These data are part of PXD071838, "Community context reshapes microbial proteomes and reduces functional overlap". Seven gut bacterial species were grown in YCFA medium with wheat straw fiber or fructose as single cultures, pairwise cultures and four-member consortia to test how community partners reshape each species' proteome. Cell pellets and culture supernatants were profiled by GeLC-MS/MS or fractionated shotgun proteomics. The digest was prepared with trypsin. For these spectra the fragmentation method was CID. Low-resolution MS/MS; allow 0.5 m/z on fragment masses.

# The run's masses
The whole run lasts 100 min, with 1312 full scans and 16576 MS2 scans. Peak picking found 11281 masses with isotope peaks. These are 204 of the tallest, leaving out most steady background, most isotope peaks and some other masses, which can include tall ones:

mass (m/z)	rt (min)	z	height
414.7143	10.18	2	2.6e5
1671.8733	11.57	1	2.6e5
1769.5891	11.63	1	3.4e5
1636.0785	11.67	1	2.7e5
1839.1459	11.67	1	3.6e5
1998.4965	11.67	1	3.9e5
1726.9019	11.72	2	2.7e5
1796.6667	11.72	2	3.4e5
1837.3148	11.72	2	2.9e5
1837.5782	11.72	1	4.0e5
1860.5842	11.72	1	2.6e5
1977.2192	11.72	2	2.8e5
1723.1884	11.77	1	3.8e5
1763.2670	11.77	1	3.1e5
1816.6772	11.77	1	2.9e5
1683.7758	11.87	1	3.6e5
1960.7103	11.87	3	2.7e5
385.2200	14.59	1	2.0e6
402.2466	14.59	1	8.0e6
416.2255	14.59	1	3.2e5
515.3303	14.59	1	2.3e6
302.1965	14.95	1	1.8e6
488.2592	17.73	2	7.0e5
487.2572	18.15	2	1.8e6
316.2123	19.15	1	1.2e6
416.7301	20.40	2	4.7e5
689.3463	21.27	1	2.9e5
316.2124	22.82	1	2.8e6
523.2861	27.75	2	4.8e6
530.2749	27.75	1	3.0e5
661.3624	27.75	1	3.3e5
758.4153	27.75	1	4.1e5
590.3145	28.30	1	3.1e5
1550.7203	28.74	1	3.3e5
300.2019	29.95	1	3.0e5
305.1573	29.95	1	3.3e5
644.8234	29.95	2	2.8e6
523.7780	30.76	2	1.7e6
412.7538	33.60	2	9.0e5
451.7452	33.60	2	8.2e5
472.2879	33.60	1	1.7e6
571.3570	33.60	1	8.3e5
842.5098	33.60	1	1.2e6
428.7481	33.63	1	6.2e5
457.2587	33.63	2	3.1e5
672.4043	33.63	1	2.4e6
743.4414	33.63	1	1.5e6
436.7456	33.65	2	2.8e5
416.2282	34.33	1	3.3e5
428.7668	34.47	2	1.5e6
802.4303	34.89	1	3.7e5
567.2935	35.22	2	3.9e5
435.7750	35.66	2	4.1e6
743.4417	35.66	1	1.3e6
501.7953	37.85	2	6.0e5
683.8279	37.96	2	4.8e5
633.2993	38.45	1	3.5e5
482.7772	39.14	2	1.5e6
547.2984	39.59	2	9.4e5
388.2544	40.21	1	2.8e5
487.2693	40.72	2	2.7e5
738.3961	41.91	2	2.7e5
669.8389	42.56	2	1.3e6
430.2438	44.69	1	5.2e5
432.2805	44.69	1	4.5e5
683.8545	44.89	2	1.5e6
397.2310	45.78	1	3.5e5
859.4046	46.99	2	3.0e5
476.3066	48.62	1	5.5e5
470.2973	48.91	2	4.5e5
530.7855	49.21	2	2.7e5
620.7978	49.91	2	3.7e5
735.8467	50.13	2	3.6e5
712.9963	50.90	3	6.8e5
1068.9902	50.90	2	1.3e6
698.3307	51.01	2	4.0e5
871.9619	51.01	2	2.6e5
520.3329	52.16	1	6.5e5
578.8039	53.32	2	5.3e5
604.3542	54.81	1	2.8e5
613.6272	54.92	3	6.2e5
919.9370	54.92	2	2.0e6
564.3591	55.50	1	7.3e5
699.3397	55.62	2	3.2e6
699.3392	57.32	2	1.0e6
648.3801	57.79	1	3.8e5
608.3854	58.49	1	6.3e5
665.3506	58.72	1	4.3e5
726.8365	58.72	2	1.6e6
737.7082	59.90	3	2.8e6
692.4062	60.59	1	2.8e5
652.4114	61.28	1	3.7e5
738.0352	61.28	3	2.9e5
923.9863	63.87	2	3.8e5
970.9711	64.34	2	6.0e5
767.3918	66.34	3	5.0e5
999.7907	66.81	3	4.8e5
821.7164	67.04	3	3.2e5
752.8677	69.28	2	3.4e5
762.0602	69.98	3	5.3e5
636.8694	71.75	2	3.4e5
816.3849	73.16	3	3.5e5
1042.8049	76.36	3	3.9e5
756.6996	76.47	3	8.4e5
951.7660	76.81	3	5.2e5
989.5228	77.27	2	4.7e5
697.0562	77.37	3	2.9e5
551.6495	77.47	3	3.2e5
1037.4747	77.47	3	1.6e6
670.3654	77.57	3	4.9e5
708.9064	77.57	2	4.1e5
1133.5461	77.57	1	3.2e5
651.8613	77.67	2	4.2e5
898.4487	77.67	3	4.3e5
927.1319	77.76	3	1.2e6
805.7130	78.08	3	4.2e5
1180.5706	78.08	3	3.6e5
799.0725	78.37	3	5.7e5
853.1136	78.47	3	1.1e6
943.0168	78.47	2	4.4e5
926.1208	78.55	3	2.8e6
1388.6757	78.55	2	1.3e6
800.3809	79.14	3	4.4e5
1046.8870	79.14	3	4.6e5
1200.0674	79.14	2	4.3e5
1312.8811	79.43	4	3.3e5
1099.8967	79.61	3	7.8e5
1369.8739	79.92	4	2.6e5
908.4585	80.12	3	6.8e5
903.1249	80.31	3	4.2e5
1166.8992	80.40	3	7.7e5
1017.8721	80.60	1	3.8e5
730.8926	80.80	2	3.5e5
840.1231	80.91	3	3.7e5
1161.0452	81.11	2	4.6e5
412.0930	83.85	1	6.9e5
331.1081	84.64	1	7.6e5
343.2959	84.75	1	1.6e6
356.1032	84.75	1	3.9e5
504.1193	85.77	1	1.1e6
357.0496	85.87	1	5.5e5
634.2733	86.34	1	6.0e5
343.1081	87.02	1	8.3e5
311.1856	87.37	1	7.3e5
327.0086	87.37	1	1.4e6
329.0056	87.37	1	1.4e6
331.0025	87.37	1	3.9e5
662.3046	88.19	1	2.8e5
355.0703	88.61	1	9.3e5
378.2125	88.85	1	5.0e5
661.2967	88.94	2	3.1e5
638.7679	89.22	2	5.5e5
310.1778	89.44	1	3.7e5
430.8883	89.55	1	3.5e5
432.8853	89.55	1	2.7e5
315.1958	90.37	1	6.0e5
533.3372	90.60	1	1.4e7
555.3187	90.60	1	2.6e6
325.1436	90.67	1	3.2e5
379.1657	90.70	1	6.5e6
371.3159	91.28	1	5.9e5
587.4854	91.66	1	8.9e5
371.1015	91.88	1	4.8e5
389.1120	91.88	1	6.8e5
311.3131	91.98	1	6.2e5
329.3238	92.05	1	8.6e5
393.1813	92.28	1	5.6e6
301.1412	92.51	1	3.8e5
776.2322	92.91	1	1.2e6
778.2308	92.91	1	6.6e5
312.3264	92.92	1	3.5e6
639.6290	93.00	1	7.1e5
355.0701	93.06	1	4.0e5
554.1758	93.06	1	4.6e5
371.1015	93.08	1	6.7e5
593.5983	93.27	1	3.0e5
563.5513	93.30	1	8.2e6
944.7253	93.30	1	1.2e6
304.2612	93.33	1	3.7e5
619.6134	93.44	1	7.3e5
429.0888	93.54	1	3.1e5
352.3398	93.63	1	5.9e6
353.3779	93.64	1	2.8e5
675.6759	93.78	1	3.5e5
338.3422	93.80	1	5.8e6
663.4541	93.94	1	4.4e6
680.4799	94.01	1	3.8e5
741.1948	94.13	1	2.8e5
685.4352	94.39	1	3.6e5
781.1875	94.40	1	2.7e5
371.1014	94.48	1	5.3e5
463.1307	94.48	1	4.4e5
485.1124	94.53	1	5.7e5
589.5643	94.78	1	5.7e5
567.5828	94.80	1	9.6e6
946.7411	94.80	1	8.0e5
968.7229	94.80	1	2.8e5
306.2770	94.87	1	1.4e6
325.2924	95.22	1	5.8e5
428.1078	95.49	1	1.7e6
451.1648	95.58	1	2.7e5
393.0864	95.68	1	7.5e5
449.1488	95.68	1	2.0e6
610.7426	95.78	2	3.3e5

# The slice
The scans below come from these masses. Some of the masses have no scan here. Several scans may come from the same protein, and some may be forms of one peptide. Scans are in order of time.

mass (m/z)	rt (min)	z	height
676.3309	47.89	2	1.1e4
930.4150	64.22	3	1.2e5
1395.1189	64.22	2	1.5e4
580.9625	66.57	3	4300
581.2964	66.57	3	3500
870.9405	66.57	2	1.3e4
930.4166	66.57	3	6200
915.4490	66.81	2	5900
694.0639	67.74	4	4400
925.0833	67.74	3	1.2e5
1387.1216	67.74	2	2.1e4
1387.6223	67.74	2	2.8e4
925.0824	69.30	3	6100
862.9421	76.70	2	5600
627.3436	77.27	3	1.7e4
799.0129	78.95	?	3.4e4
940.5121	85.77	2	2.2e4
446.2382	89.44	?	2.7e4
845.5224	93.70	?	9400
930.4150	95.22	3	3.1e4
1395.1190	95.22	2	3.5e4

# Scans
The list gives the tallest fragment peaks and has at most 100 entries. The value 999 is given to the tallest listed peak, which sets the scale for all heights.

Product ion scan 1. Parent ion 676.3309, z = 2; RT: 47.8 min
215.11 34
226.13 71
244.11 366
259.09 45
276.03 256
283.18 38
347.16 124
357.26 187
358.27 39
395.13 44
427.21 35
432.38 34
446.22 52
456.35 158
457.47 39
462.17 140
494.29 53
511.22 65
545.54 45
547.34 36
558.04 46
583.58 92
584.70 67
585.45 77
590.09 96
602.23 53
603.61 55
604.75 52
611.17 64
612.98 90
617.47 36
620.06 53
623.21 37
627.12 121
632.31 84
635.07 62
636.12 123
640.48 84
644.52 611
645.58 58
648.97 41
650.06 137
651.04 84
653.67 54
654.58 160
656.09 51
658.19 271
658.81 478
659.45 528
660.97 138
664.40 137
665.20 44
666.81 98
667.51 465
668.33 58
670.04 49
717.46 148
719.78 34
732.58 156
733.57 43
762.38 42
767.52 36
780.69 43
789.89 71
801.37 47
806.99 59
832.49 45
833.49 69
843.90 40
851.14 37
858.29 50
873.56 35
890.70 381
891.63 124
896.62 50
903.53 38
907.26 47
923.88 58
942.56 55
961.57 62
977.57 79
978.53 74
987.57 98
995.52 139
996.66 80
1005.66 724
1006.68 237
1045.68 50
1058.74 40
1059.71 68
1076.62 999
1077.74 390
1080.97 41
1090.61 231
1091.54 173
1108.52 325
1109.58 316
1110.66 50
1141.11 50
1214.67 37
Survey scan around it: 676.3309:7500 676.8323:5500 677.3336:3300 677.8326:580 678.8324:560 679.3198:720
Rank 1: M(ox)QADGTFEVLPK 99%
Protein: Small ribosomal subunit protein uS2 (rpsB, A0A1M5YT62, Butyrivibrio fibrisolvens)
Fragment matches: 226.13: y2-18; 244.11: y2; 259.09: b2-17; 276.03: b2; 347.16: b3; 357.26: y3; 358.27: y3 M+1; 456.35: y4; 457.47: y4 M+1; 462.17: b4; 585.45: y5; 602.23: b6-18; 667.51: precursor-18(2+); 732.58: y6; 733.57: y6 M+1; 767.52: b7; 833.49: y7; 873.56: y8-17; 890.70: y8; 891.63: y8 M+1; 977.57: b9-18; 987.57: y9-18; 995.52: b9; 996.66: b9 M+1; 1005.66: y9; 1006.68: y9 M+1; 1076.62: y10; 1077.74: y10 M+1; 1090.61: b10-18; 1108.52: b10

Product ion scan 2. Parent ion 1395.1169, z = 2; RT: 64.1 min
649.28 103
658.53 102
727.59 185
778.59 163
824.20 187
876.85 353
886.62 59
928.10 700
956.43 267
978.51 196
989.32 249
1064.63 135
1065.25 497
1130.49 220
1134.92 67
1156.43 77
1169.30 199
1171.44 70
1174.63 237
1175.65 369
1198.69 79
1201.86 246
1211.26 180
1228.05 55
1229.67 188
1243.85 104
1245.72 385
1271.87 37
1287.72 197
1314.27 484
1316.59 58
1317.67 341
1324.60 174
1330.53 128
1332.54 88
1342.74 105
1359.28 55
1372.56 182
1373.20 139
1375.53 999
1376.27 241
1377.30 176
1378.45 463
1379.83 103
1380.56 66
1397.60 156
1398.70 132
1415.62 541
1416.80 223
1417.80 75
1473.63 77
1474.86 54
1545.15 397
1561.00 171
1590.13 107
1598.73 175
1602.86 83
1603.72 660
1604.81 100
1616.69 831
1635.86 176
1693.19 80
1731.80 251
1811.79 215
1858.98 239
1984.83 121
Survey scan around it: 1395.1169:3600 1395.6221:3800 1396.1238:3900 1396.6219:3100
Rank 1: M(ox)ADAVIEANQGAEVEAPVAEEVSEDAE 90%
Protein: Small ribosomal subunit protein uS2 (rpsB, A0A1M5YT62, Butyrivibrio fibrisolvens)
Fragment matches: 649.28: y6; 778.59: y7; 978.51: y9; 1156.43: y11-18; 1174.63: y11; 1245.72: y12; 1316.59: b13; 1415.62: b14; 1416.80: b14 M+1; 1473.63: y14; 1598.73: b16-17; 1602.86: y15; 1811.79: b18; 1858.98: y18

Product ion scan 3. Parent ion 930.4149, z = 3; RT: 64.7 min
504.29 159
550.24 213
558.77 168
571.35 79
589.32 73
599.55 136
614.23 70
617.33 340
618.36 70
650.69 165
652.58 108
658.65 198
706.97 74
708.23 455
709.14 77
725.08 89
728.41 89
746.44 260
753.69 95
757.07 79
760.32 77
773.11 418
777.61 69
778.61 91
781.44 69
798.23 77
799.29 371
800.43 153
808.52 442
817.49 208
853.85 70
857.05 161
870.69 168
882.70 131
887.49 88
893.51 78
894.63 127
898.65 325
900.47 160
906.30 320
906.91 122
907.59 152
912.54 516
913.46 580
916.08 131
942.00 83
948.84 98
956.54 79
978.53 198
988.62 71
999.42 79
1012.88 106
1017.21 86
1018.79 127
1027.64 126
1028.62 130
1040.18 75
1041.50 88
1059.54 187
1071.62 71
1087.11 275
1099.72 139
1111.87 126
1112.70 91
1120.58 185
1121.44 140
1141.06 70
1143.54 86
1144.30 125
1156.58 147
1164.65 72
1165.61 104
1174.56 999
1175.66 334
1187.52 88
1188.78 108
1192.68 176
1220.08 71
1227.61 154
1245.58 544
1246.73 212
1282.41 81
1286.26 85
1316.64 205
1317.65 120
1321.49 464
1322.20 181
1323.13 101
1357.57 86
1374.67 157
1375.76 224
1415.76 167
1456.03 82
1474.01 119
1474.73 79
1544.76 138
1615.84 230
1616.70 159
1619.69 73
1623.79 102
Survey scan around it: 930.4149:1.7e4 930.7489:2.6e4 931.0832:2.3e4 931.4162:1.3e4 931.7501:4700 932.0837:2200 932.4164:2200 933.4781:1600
Same neutral mass as scan 2, in a different charge state. Recurring here: scan 2's b13, b14, y9, y11 and y12.
Rank 1: M(ox)ADAVIEANQGAEVEAPVAEEVSEDAE 99%
Protein: Small ribosomal subunit protein uS2 (rpsB, A0A1M5YT62, Butyrivibrio fibrisolvens)
Fragment matches: 504.29: b5; 550.24: y5; 589.32: a6; 617.33: b6; 618.36: b6 M+1; 708.23: b14(2+); 728.41: b7-18; 746.44: b7; 760.32: y7-18; 773.11: b15(2+); 808.52: b16(2+); 817.49: b8; 857.05: b17(2+); 906.30: b18(2+); 913.46: b9-18; 942.00: b19(2+); 978.53: y9; 1041.50: b10-18; 1059.54: b10; 1120.58: b22(2+); 1156.58: y11-18; 1174.56: y11; 1175.66: y11 M+1; 1187.52: b12; 1227.61: y12-18; 1245.58: y12; 1246.73: y12 M+1; 1286.26: b25(2+); 1316.64: b13; 1317.65: b13 M+1; 1321.49: b26(2+); 1374.67: y13; 1415.76: b14; 1544.76: b15; 1615.84: b16; 1616.70: b16 M+1

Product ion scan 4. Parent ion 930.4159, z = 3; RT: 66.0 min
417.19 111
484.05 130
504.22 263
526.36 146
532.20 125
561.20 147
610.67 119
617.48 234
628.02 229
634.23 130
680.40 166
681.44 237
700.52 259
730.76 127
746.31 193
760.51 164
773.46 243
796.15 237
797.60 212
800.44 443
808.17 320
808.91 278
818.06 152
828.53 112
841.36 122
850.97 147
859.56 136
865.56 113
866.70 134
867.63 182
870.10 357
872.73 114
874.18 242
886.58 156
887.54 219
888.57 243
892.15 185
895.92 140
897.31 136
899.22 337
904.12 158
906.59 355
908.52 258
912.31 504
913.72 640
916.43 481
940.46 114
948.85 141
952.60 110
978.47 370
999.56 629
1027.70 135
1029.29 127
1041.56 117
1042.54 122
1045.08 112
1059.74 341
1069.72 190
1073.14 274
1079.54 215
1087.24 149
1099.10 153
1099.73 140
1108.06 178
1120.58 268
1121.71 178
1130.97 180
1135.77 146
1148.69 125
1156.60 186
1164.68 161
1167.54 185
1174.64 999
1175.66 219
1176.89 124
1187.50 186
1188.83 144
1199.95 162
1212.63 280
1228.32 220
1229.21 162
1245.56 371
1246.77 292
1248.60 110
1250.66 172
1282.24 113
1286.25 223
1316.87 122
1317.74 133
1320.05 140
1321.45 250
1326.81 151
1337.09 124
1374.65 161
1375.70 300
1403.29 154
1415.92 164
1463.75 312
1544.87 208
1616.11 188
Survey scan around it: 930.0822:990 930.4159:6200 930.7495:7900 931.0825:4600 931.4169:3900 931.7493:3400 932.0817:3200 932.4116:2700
The same precursor as scan 3. Shared peaks include scan 3's b16(2+), b18(2+), b22(2+), b25(2+), y9, y11, y12 and y13.
Rank 1: M(ox)ADAVIEANQGAEVEAPVAEEVSEDAE 90%
Protein: Small ribosomal subunit protein uS2 (rpsB, A0A1M5YT62, Butyrivibrio fibrisolvens)
Fragment matches: 504.22: b5; 617.48: b6; 746.31: b7; 808.17: b16(2+); 906.59: b18(2+); 978.47: y9; 1041.56: b10-18; 1042.54: b10-17; 1059.74: b10; 1120.58: b22(2+); 1156.60: y11-18; 1174.64: y11; 1175.66: y11 M+1; 1187.50: b12; 1245.56: y12; 1286.25: b25(2+); 1374.65: y13; 1544.87: b15

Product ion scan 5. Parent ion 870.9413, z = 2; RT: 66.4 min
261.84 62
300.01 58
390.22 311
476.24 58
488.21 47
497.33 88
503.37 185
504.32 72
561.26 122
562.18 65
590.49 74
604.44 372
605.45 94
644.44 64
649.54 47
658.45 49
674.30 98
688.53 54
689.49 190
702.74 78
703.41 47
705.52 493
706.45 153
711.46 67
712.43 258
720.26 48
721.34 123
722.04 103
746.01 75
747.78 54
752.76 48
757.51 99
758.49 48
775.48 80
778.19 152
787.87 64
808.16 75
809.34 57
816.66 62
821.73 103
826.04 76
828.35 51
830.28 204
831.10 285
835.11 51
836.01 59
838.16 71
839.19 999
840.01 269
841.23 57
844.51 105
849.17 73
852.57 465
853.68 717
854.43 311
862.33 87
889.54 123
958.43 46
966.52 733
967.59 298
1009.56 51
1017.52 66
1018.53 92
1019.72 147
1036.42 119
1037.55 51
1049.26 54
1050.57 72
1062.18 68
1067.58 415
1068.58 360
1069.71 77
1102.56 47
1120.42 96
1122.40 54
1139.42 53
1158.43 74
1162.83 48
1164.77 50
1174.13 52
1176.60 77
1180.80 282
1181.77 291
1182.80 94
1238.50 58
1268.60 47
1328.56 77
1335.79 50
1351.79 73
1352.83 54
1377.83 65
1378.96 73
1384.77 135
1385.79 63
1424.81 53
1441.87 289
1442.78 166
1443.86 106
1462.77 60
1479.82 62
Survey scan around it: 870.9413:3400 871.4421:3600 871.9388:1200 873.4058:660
Rank 1: WLGGM(ox)LTNFTTIQSR 99%
Protein: Small ribosomal subunit protein uS2 (rpsB, A0A1M5YT62, Butyrivibrio fibrisolvens)
Fragment matches: 390.22: y3; 503.37: y4; 504.32: y4 M+1; 561.26: b5; 604.44: y5; 605.45: y5 M+1; 674.30: b6; 688.53: y6-17; 705.52: y6; 706.45: y6 M+1; 712.43: y13-18(2+); 721.34: y13(2+); 757.51: b7-18; 758.49: b7-18 M+1; 775.48: b7; 778.19: y14(2+); 852.57: y7; 862.33: precursor-18(2+); 889.54: b8; 966.52: y8; 967.59: y8 M+1; 1018.53: b9-18; 1050.57: y9-17; 1067.58: y9; 1180.80: y10; 1351.79: b12; 1352.83: b12 M+1; 1384.77: y12; 1385.79: y12 M+1; 1424.81: y13-17; 1441.87: y13; 1442.78: y13 M+1; 1462.77: b13-17; 1479.82: b13

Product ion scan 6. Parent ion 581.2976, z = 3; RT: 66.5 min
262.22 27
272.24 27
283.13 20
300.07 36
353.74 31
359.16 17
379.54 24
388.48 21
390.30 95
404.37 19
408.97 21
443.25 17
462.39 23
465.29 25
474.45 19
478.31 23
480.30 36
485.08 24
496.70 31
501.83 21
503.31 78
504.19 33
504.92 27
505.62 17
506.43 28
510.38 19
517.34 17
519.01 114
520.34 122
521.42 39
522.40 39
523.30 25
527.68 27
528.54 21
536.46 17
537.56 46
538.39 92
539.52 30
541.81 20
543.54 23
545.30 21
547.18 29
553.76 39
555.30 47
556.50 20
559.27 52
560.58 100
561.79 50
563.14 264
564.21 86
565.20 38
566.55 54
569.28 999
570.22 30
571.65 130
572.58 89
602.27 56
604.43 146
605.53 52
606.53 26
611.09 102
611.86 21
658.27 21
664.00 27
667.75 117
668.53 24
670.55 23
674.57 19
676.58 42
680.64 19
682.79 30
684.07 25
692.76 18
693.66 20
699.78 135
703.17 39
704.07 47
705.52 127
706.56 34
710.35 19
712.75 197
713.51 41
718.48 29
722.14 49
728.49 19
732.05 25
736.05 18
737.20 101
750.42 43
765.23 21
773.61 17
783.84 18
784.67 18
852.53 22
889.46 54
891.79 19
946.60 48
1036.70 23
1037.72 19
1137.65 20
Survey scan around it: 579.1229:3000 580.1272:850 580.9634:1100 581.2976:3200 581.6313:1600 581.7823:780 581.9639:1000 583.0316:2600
Rank 1: WLGGM(ox)LTNFTTIQSR via the M+1 peak 90%
Protein: Small ribosomal subunit protein uS2 (rpsB, A0A1M5YT62, Butyrivibrio fibrisolvens)
Fragment matches: 262.22: y2; 272.24: a2; 390.30: y3; 503.31: y4; 504.19: y4 M+1; 519.01: b9(2+); 560.58: b10-18(2+); 569.28: b10(2+); 604.43: y5; 605.53: y5 M+1; 611.09: b11-18(2+); 705.52: y6; 706.56: y6 M+1; 852.53: y7; 889.46: b8; 1036.70: b9; 1037.72: b9 M+1; 1137.65: b10

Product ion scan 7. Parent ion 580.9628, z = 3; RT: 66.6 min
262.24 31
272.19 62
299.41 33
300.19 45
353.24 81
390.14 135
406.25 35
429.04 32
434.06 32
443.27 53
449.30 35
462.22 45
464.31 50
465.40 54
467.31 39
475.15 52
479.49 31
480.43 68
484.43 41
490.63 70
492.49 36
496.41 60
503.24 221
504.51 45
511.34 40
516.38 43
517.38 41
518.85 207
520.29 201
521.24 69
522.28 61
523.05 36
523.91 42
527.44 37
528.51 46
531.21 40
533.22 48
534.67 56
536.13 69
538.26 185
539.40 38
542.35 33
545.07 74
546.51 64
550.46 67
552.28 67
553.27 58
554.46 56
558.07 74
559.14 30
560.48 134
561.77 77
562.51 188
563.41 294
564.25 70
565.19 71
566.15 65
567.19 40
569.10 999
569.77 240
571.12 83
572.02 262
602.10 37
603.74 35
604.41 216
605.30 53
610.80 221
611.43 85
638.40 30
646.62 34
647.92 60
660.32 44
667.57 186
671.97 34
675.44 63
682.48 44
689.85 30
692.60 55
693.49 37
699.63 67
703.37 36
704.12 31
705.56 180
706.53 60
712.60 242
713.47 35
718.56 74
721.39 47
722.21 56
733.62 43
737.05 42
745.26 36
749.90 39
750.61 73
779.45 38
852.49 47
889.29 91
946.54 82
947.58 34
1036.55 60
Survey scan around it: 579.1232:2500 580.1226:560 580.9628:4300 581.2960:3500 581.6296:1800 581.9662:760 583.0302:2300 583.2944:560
The same neutral mass as scan 5, in a different charge state and at about the same time. The peaks in common include scan 5's b8, y3, y4, y5, y6 and y7.
Rank 1: WLGGM(ox)LTNFTTIQSR 90%
Protein: Small ribosomal subunit protein uS2 (rpsB, A0A1M5YT62, Butyrivibrio fibrisolvens)
Fragment matches: 300.19: b2; 353.24: y6(2+); 390.14: y3; 503.24: y4; 518.85: b9(2+); 560.48: b10-18(2+); 569.10: b10(2+); 604.41: y5; 605.30: y5 M+1; 610.80: b11-18(2+); 667.57: b12-18(2+); 705.56: y6; 706.53: y6 M+1; 852.49: y7; 889.29: b8; 1036.55: b9

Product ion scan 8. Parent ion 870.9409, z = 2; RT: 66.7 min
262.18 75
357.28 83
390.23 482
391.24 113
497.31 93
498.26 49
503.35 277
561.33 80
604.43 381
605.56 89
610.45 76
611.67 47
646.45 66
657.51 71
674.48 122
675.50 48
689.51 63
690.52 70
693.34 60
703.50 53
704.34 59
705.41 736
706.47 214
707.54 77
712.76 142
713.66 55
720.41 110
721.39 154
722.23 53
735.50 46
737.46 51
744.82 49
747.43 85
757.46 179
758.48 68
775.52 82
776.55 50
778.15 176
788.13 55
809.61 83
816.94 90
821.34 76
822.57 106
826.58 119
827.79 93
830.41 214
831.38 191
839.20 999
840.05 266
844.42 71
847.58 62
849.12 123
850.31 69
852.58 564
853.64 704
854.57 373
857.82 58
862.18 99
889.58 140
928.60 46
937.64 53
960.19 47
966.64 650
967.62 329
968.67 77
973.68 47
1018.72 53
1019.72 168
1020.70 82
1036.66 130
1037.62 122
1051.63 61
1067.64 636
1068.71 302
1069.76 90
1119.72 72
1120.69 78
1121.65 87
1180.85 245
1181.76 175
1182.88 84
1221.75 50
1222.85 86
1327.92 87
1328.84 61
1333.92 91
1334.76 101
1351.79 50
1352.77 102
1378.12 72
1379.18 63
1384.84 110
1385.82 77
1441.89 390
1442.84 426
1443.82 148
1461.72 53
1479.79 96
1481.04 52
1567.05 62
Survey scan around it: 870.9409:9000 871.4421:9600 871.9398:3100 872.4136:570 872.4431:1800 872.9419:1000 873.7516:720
Same neutral mass as scan 7, in a different charge state and at about the same time. Recurring here: that scan's b8, b9, y3, y4, y5, y6 and y7.
Rank 1: WLGGM(ox)LTNFTTIQSR 99%
Protein: Small ribosomal subunit protein uS2 (rpsB, A0A1M5YT62, Butyrivibrio fibrisolvens)
Fragment matches: 262.18: y2; 357.28: b3; 390.23: y3; 391.24: y3 M+1; 503.35: y4; 561.33: b5; 604.43: y5; 605.56: y5 M+1; 646.45: a6; 674.48: b6; 675.50: b6 M+1; 705.41: y6; 706.47: y6 M+1; 721.39: y13(2+); 747.43: a7; 757.46: b7-18; 758.48: b7-18 M+1; 775.52: b7; 776.55: b7 M+1; 778.15: y14(2+); 852.58: y7; 862.18: precursor-18(2+); 889.58: b8; 966.64: y8; 967.62: y8 M+1; 1018.72: b9-18; 1036.66: b9; 1067.64: y9; 1068.71: y9 M+1; 1119.72: b10-18; 1120.69: b10-17; 1180.85: y10; 1181.76: y10 M+1; 1221.75: b11-17; 1327.92: y11; 1328.84: y11 M+1; 1334.76: b12-17; 1351.79: b12; 1384.84: y12; 1385.82: y12 M+1; 1441.89: y13; 1442.84: y13 M+1; 1461.72: b13-18; 1479.79: b13

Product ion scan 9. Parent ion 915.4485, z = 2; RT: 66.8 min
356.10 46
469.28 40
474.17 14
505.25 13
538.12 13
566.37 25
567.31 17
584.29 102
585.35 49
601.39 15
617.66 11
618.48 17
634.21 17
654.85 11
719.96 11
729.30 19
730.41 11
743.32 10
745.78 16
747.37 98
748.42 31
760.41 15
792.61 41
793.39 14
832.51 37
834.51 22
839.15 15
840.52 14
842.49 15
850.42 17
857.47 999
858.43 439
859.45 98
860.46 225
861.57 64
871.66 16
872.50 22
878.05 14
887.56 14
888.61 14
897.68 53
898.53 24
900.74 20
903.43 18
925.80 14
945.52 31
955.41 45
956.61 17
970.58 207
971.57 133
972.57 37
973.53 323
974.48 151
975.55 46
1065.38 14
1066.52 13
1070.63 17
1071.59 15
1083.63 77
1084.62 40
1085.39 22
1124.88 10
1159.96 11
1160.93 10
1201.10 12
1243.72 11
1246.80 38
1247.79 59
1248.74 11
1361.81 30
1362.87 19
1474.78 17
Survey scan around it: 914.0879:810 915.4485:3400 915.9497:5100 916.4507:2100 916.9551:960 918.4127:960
Rank 1: PEELDYIIPGNDDAIR 99%
Protein: Small ribosomal subunit protein uS2 (rpsB, A0A1M5YT62, Butyrivibrio fibrisolvens)
Fragment matches: 356.10: b3; 469.28: b4; 566.37: b5-18; 584.29: b5; 585.35: b5 M+1; 747.37: b6; 748.42: b6 M+1; 832.51: a7; 857.47: y8; 858.43: y8 M+1; 860.46: b7; 861.57: b7 M+1; 945.52: a8; 955.41: b8-18; 956.61: b8-18 M+1; 970.58: y9; 971.57: y9 M+1; 973.53: b8; 974.48: b8 M+1; 1083.63: y10; 1084.62: y10 M+1; 1246.80: y11; 1361.81: y12; 1362.87: y12 M+1

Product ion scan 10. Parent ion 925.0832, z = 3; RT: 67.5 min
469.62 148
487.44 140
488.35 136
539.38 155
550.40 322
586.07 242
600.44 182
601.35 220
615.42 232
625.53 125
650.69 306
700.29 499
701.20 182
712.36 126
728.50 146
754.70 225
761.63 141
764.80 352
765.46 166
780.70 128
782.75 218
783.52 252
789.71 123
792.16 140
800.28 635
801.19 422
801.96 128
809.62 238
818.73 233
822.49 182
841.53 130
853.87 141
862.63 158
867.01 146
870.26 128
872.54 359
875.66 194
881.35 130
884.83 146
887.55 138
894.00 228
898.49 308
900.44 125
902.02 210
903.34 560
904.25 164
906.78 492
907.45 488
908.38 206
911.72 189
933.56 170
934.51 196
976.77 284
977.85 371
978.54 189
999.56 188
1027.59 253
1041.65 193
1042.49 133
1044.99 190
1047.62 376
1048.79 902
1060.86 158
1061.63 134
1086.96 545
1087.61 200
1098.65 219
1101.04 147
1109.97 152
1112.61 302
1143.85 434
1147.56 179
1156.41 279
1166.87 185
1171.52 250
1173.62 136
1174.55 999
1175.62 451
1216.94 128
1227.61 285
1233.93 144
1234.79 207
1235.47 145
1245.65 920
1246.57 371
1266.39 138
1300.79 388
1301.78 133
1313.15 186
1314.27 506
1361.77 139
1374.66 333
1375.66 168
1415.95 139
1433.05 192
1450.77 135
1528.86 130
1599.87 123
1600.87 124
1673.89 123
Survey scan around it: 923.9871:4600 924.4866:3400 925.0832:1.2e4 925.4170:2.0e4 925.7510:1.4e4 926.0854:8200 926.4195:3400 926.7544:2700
Relative to scan 2, the neutral mass is about 15.99 Da lighter. Shared peaks include that scan's y9, y11 and y12. Moved by the same mass: that scan's b13 to 1300.79.
Rank 1: MADAVIEANQGAEVEAPVAEEVSEDAE 90%
Protein: Small ribosomal subunit protein uS2 (rpsB, A0A1M5YT62, Butyrivibrio fibrisolvens)
Fragment matches: 550.40: y5; 601.35: b6; 650.69: b13(2+); 700.29: b14(2+); 764.80: b15(2+); 800.28: b16(2+); 887.55: a9; 898.49: b18(2+); 907.45: y8; 908.38: y8 M+1; 978.54: y9; 1112.61: b22(2+); 1156.41: b23(2+); 1174.55: y11; 1175.62: y11 M+1; 1227.61: y12-18; 1245.65: y12; 1246.57: y12 M+1; 1300.79: b13; 1301.78: b13 M+1; 1374.66: y13; 1375.66: y13 M+1; 1528.86: b15; 1599.87: b16; 1600.87: b16 M+1; 1673.89: y16

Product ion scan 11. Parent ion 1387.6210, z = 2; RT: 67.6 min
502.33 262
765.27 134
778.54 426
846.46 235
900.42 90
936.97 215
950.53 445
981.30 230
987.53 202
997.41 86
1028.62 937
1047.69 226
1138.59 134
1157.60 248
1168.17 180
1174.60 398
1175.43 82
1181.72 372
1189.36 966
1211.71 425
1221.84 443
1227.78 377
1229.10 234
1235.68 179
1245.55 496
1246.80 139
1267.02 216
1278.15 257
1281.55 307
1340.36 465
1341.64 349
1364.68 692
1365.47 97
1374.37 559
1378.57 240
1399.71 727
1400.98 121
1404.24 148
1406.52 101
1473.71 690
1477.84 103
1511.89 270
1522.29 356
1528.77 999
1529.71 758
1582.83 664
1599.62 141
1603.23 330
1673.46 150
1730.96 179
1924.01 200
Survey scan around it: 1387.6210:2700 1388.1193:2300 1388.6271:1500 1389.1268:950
Rank 1: MADAVIEANQGAEVEAPVAEEVSEDAE via the M+1 peak 90%
Protein: Small ribosomal subunit protein uS2 (rpsB, A0A1M5YT62, Butyrivibrio fibrisolvens)
Fragment matches: 778.54: y7; 1174.60: y11; 1175.43: y11 M+1; 1245.55: y12; 1399.71: b14; 1473.71: y14; 1528.77: b15; 1529.71: b15 M+1; 1730.96: y17

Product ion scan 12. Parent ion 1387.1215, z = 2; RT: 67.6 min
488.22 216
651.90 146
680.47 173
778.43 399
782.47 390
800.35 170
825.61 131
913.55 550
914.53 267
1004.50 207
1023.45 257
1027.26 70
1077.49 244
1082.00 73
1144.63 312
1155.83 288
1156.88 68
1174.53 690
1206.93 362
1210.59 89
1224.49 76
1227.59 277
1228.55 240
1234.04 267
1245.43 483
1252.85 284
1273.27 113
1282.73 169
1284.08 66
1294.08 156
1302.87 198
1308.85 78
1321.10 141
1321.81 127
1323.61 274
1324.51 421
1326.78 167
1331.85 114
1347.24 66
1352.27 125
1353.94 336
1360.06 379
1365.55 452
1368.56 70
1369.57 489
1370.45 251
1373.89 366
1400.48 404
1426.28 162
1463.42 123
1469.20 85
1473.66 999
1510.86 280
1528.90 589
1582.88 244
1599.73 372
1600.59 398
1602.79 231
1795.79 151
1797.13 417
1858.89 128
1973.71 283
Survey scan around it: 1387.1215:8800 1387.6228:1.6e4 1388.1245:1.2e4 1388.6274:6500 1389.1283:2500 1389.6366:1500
The same neutral mass as scan 10, in a different charge state and at about the same time. The peaks in common include that scan's b15, b16, y11 and y12.
Rank 1: MADAVIEANQGAEVEAPVAEEVSEDAE 90%
Protein: Small ribosomal subunit protein uS2 (rpsB, A0A1M5YT62, Butyrivibrio fibrisolvens)
Fragment matches: 488.22: b5; 778.43: y7; 1077.49: y10; 1174.53: y11; 1227.59: y12-18; 1228.55: y12-18 M+1; 1245.43: y12; 1282.73: b13-18; 1473.66: y14; 1510.86: b15-18; 1528.90: b15; 1599.73: b16; 1600.59: b16 M+1; 1602.79: y15; 1795.79: b18; 1858.89: y18

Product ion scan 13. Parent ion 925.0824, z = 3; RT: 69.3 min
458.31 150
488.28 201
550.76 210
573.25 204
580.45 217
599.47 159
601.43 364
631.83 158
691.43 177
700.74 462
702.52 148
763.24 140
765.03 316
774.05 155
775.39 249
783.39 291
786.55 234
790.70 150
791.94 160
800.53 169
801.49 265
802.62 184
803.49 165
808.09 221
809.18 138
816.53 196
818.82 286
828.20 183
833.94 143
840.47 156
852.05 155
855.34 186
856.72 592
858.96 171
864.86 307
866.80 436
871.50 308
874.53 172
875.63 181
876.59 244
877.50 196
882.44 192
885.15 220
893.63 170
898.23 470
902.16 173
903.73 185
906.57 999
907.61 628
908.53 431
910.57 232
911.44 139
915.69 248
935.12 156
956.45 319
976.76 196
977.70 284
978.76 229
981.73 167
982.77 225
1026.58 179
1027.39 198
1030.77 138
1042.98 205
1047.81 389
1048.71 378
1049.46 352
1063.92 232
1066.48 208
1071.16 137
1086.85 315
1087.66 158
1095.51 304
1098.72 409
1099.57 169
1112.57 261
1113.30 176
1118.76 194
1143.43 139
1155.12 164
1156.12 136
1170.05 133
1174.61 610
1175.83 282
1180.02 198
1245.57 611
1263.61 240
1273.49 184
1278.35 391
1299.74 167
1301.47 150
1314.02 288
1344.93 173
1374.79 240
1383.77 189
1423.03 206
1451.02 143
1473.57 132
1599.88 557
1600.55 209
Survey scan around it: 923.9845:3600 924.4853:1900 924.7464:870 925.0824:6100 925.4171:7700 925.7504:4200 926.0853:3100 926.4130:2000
Same precursor as scan 10, but 2 min later. Shared peaks include that scan's b14(2+), b15(2+), b16, b16(2+), b22(2+), y11, y12 and y13.
Rank 1: MADAVIEANQGAEVEAPVAEEVSEDAE 90%
Protein: Small ribosomal subunit protein uS2 (rpsB, A0A1M5YT62, Butyrivibrio fibrisolvens)
Fragment matches: 488.28: b5; 601.43: b6; 700.74: b14(2+); 765.03: b15(2+); 800.53: b16(2+); 801.49: b8; 1026.58: b10-17; 1112.57: b22(2+); 1174.61: y11; 1245.57: y12; 1278.35: b25(2+); 1374.79: y13; 1599.88: b16

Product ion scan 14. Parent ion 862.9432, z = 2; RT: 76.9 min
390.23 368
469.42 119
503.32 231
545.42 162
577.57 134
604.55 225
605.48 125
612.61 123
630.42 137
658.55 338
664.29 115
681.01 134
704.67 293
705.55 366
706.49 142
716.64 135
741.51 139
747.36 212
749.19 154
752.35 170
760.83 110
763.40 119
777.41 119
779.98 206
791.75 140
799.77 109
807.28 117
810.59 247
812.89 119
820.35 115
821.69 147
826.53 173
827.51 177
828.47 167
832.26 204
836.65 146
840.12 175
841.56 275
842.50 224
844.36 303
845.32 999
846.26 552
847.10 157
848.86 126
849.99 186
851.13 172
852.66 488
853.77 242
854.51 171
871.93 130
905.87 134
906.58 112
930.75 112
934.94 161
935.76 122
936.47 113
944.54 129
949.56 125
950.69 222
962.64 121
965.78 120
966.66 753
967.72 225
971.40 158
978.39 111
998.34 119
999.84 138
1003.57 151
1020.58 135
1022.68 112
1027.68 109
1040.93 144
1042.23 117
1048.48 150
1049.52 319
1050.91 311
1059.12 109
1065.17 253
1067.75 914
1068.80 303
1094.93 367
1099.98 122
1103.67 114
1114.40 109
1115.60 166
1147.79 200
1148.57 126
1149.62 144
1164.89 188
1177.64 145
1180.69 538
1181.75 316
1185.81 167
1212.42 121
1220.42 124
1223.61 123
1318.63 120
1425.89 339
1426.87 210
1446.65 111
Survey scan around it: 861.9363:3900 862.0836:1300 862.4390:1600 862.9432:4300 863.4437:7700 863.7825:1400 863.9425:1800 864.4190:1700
Against scan 7, this peptide measures about 15.99 Da lighter. Shared peaks include scan 7's y3, y4, y5, y6 and y7. Moved by the same mass: that scan's b9 to 1020.58.
Rank 1: WLGGMLTNFTTIQSR 99%
Protein: Small ribosomal subunit protein uS2 (rpsB, A0A1M5YT62, Butyrivibrio fibrisolvens)
Fragment matches: 390.23: y3; 503.32: y4; 545.42: b5; 604.55: y5; 630.42: a6; 658.55: b6; 705.55: y6; 706.49: y6 M+1; 741.51: b7-18; 852.66: y7; 853.77: y7 M+1; 966.66: y8; 967.72: y8 M+1; 1003.57: b9-17; 1020.58: b9; 1067.75: y9; 1068.80: y9 M+1; 1103.67: b10-18; 1180.69: y10; 1181.75: y10 M+1; 1425.89: y13; 1426.87: y13 M+1

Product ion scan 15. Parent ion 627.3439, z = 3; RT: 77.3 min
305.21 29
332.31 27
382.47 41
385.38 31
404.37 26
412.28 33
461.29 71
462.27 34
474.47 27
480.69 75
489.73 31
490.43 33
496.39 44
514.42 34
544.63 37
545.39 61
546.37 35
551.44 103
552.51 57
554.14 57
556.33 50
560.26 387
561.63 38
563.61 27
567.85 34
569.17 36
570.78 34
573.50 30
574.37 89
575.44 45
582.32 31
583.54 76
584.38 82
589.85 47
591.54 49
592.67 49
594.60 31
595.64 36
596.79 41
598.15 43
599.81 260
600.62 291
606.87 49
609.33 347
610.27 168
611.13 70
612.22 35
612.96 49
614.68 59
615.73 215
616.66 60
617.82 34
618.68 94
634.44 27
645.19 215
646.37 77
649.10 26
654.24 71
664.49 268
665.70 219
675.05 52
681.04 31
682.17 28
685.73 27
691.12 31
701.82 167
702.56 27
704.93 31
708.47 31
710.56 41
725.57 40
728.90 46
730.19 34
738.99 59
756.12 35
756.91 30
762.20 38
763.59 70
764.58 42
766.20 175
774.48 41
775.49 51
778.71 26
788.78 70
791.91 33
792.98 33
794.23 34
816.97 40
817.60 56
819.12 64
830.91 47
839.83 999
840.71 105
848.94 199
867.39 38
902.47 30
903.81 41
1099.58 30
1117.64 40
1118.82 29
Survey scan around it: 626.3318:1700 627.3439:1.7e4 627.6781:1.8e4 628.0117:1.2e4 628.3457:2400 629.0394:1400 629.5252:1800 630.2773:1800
Rank 1: AIFEIAEQGGTVLFVGTK 99%
Protein: Small ribosomal subunit protein uS2 (rpsB, A0A1M5YT62, Butyrivibrio fibrisolvens)
Fragment matches: 305.21: y3; 332.31: b3; 404.37: y4; 551.44: y5; 556.33: b5-18; 574.37: b5; 575.44: b5 M+1; 599.81: b12-18(2+); 618.68: y12(2+); 664.49: y6; 763.59: y7; 764.58: y7 M+1; 766.20: y15-18(2+); 774.48: b7; 848.94: y16(2+); 902.47: b8; 1117.64: b11; 1118.82: b11 M+1

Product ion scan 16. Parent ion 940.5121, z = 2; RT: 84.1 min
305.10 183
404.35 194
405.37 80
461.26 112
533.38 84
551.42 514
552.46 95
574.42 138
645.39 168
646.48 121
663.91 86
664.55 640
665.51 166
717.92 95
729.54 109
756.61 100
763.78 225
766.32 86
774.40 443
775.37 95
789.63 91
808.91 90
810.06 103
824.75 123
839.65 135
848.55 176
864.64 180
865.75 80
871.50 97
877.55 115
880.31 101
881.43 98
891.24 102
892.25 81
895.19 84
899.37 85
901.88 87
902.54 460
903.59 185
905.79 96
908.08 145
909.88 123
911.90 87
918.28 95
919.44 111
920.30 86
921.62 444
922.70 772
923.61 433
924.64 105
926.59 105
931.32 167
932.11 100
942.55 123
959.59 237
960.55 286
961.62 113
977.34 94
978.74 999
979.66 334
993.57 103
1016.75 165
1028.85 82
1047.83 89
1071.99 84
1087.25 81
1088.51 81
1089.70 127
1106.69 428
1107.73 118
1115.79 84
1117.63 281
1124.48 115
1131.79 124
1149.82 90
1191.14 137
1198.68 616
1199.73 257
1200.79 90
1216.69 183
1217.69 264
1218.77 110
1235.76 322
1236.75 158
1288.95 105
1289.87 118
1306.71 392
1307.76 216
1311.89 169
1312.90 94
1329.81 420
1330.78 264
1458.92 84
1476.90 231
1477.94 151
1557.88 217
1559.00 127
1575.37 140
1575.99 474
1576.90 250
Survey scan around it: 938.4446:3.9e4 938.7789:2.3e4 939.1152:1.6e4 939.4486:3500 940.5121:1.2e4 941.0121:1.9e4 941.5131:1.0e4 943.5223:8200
Same neutral mass as scan 15, at another charge, but 7 min later. Shared peaks include scan 15's b5, b7, b8, b11, y4, y5, y6 and y16(2+).
Rank 1: AIFEIAEQGGTVLFVGTK 99%
Protein: Small ribosomal subunit protein uS2 (rpsB, A0A1M5YT62, Butyrivibrio fibrisolvens)
Fragment matches: 404.35: y4; 461.26: b4; 533.38: y5-18; 551.42: y5; 552.46: y5 M+1; 574.42: b5; 645.39: b6; 664.55: y6; 665.51: y6 M+1; 774.40: b7; 775.37: b7 M+1; 848.55: y16(2+); 864.64: y8; 865.75: y8 M+1; 902.54: b8; 921.62: y9; 942.55: b9-17; 959.59: b9; 978.74: y10; 979.66: y10 M+1; 1089.70: y11-17 or a11; 1106.69: y11; 1107.73: y11 M+1; 1117.63: b11; 1198.68: b12-18; 1216.69: b12; 1235.76: y12; 1236.75: y12 M+1; 1306.71: y13; 1307.76: y13 M+1; 1329.81: b13; 1330.78: b13 M+1; 1458.92: b14-18; 1476.90: b14; 1477.94: b14 M+1; 1557.88: b15-18; 1559.00: b15-18 M+1; 1575.99: b15; 1576.90: b15 M+1

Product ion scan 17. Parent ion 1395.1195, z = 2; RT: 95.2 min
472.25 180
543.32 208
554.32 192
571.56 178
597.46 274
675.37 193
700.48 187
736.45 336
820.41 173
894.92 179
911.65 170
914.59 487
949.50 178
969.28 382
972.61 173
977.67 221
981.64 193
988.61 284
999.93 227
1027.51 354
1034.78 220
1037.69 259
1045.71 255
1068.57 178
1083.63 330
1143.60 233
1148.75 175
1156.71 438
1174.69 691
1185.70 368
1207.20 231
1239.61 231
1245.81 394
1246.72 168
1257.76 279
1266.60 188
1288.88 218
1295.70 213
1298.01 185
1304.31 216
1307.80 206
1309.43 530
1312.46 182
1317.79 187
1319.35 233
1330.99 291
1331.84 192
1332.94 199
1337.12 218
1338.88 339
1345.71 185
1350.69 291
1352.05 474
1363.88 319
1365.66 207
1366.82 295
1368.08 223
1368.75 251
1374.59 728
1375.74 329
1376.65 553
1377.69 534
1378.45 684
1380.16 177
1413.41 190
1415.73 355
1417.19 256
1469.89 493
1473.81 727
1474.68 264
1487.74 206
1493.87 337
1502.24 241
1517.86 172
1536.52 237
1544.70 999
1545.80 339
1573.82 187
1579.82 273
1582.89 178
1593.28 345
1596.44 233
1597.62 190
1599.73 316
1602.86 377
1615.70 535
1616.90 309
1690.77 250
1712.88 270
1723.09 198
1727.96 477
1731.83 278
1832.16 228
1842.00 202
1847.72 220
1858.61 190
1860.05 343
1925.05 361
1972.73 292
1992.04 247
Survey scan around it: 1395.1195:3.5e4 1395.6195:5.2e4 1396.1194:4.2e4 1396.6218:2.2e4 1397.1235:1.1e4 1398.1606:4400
Same neutral mass as scan 4, at another charge, but 29 min later. The peaks in common include scan 4's b15, y11, y12 and y13.
Rank 1: M(ox)ADAVIEANQGAEVEAPVAEEVSEDAE 90%
Protein: Small ribosomal subunit protein uS2 (rpsB, A0A1M5YT62, Butyrivibrio fibrisolvens)
Fragment matches: 914.59: b9-17; 1174.69: y11; 1245.81: y12; 1246.72: y12 M+1; 1374.59: y13; 1375.74: y13 M+1; 1415.73: b14; 1473.81: y14; 1474.68: y14 M+1; 1544.70: b15; 1545.80: b15 M+1; 1602.86: y15; 1615.70: b16; 1616.90: b16 M+1; 1712.88: b17; 1972.73: y19

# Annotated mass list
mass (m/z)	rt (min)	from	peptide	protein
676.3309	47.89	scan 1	M(ox)QADGTFEVLPK	rpsB
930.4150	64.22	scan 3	M(ox)ADAVIEANQGAEVEAPVAEEVSEDAE	rpsB
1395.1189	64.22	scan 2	M(ox)ADAVIEANQGAEVEAPVAEEVSEDAE	rpsB
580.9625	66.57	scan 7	WLGGM(ox)LTNFTTIQSR	rpsB
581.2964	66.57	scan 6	WLGGM(ox)LTNFTTIQSR via the M+1 peak	rpsB
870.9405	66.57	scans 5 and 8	WLGGM(ox)LTNFTTIQSR	rpsB
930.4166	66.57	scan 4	M(ox)ADAVIEANQGAEVEAPVAEEVSEDAE	rpsB
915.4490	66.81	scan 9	PEELDYIIPGNDDAIR	rpsB
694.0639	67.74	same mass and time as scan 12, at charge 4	MADAVIEANQGAEVEAPVAEEVSEDAE	rpsB
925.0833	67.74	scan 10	MADAVIEANQGAEVEAPVAEEVSEDAE	rpsB
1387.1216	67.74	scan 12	MADAVIEANQGAEVEAPVAEEVSEDAE	rpsB
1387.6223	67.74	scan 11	MADAVIEANQGAEVEAPVAEEVSEDAE via the M+1 peak	rpsB
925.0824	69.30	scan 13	MADAVIEANQGAEVEAPVAEEVSEDAE	rpsB
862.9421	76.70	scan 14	WLGGMLTNFTTIQSR	rpsB
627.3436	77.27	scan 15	AIFEIAEQGGTVLFVGTK	rpsB
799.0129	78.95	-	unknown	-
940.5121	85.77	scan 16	AIFEIAEQGGTVLFVGTK	rpsB
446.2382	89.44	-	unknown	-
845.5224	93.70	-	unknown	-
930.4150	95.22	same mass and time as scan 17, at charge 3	M(ox)ADAVIEANQGAEVEAPVAEEVSEDAE	rpsB
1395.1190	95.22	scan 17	M(ox)ADAVIEANQGAEVEAPVAEEVSEDAE	rpsB

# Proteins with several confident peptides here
- Scans 1, 2, 3, 4, 5, 6, 7, 8, 9, 10, 11, 12, 13, 14, 15, 16 and 17: 5 peptides of Small ribosomal subunit protein uS2 (rpsB, A0A1M5YT62, Butyrivibrio fibrisolvens). These scans cover residues 56-73, 96-110, 120-131, 193-208 and 217-243 of its 243 residues.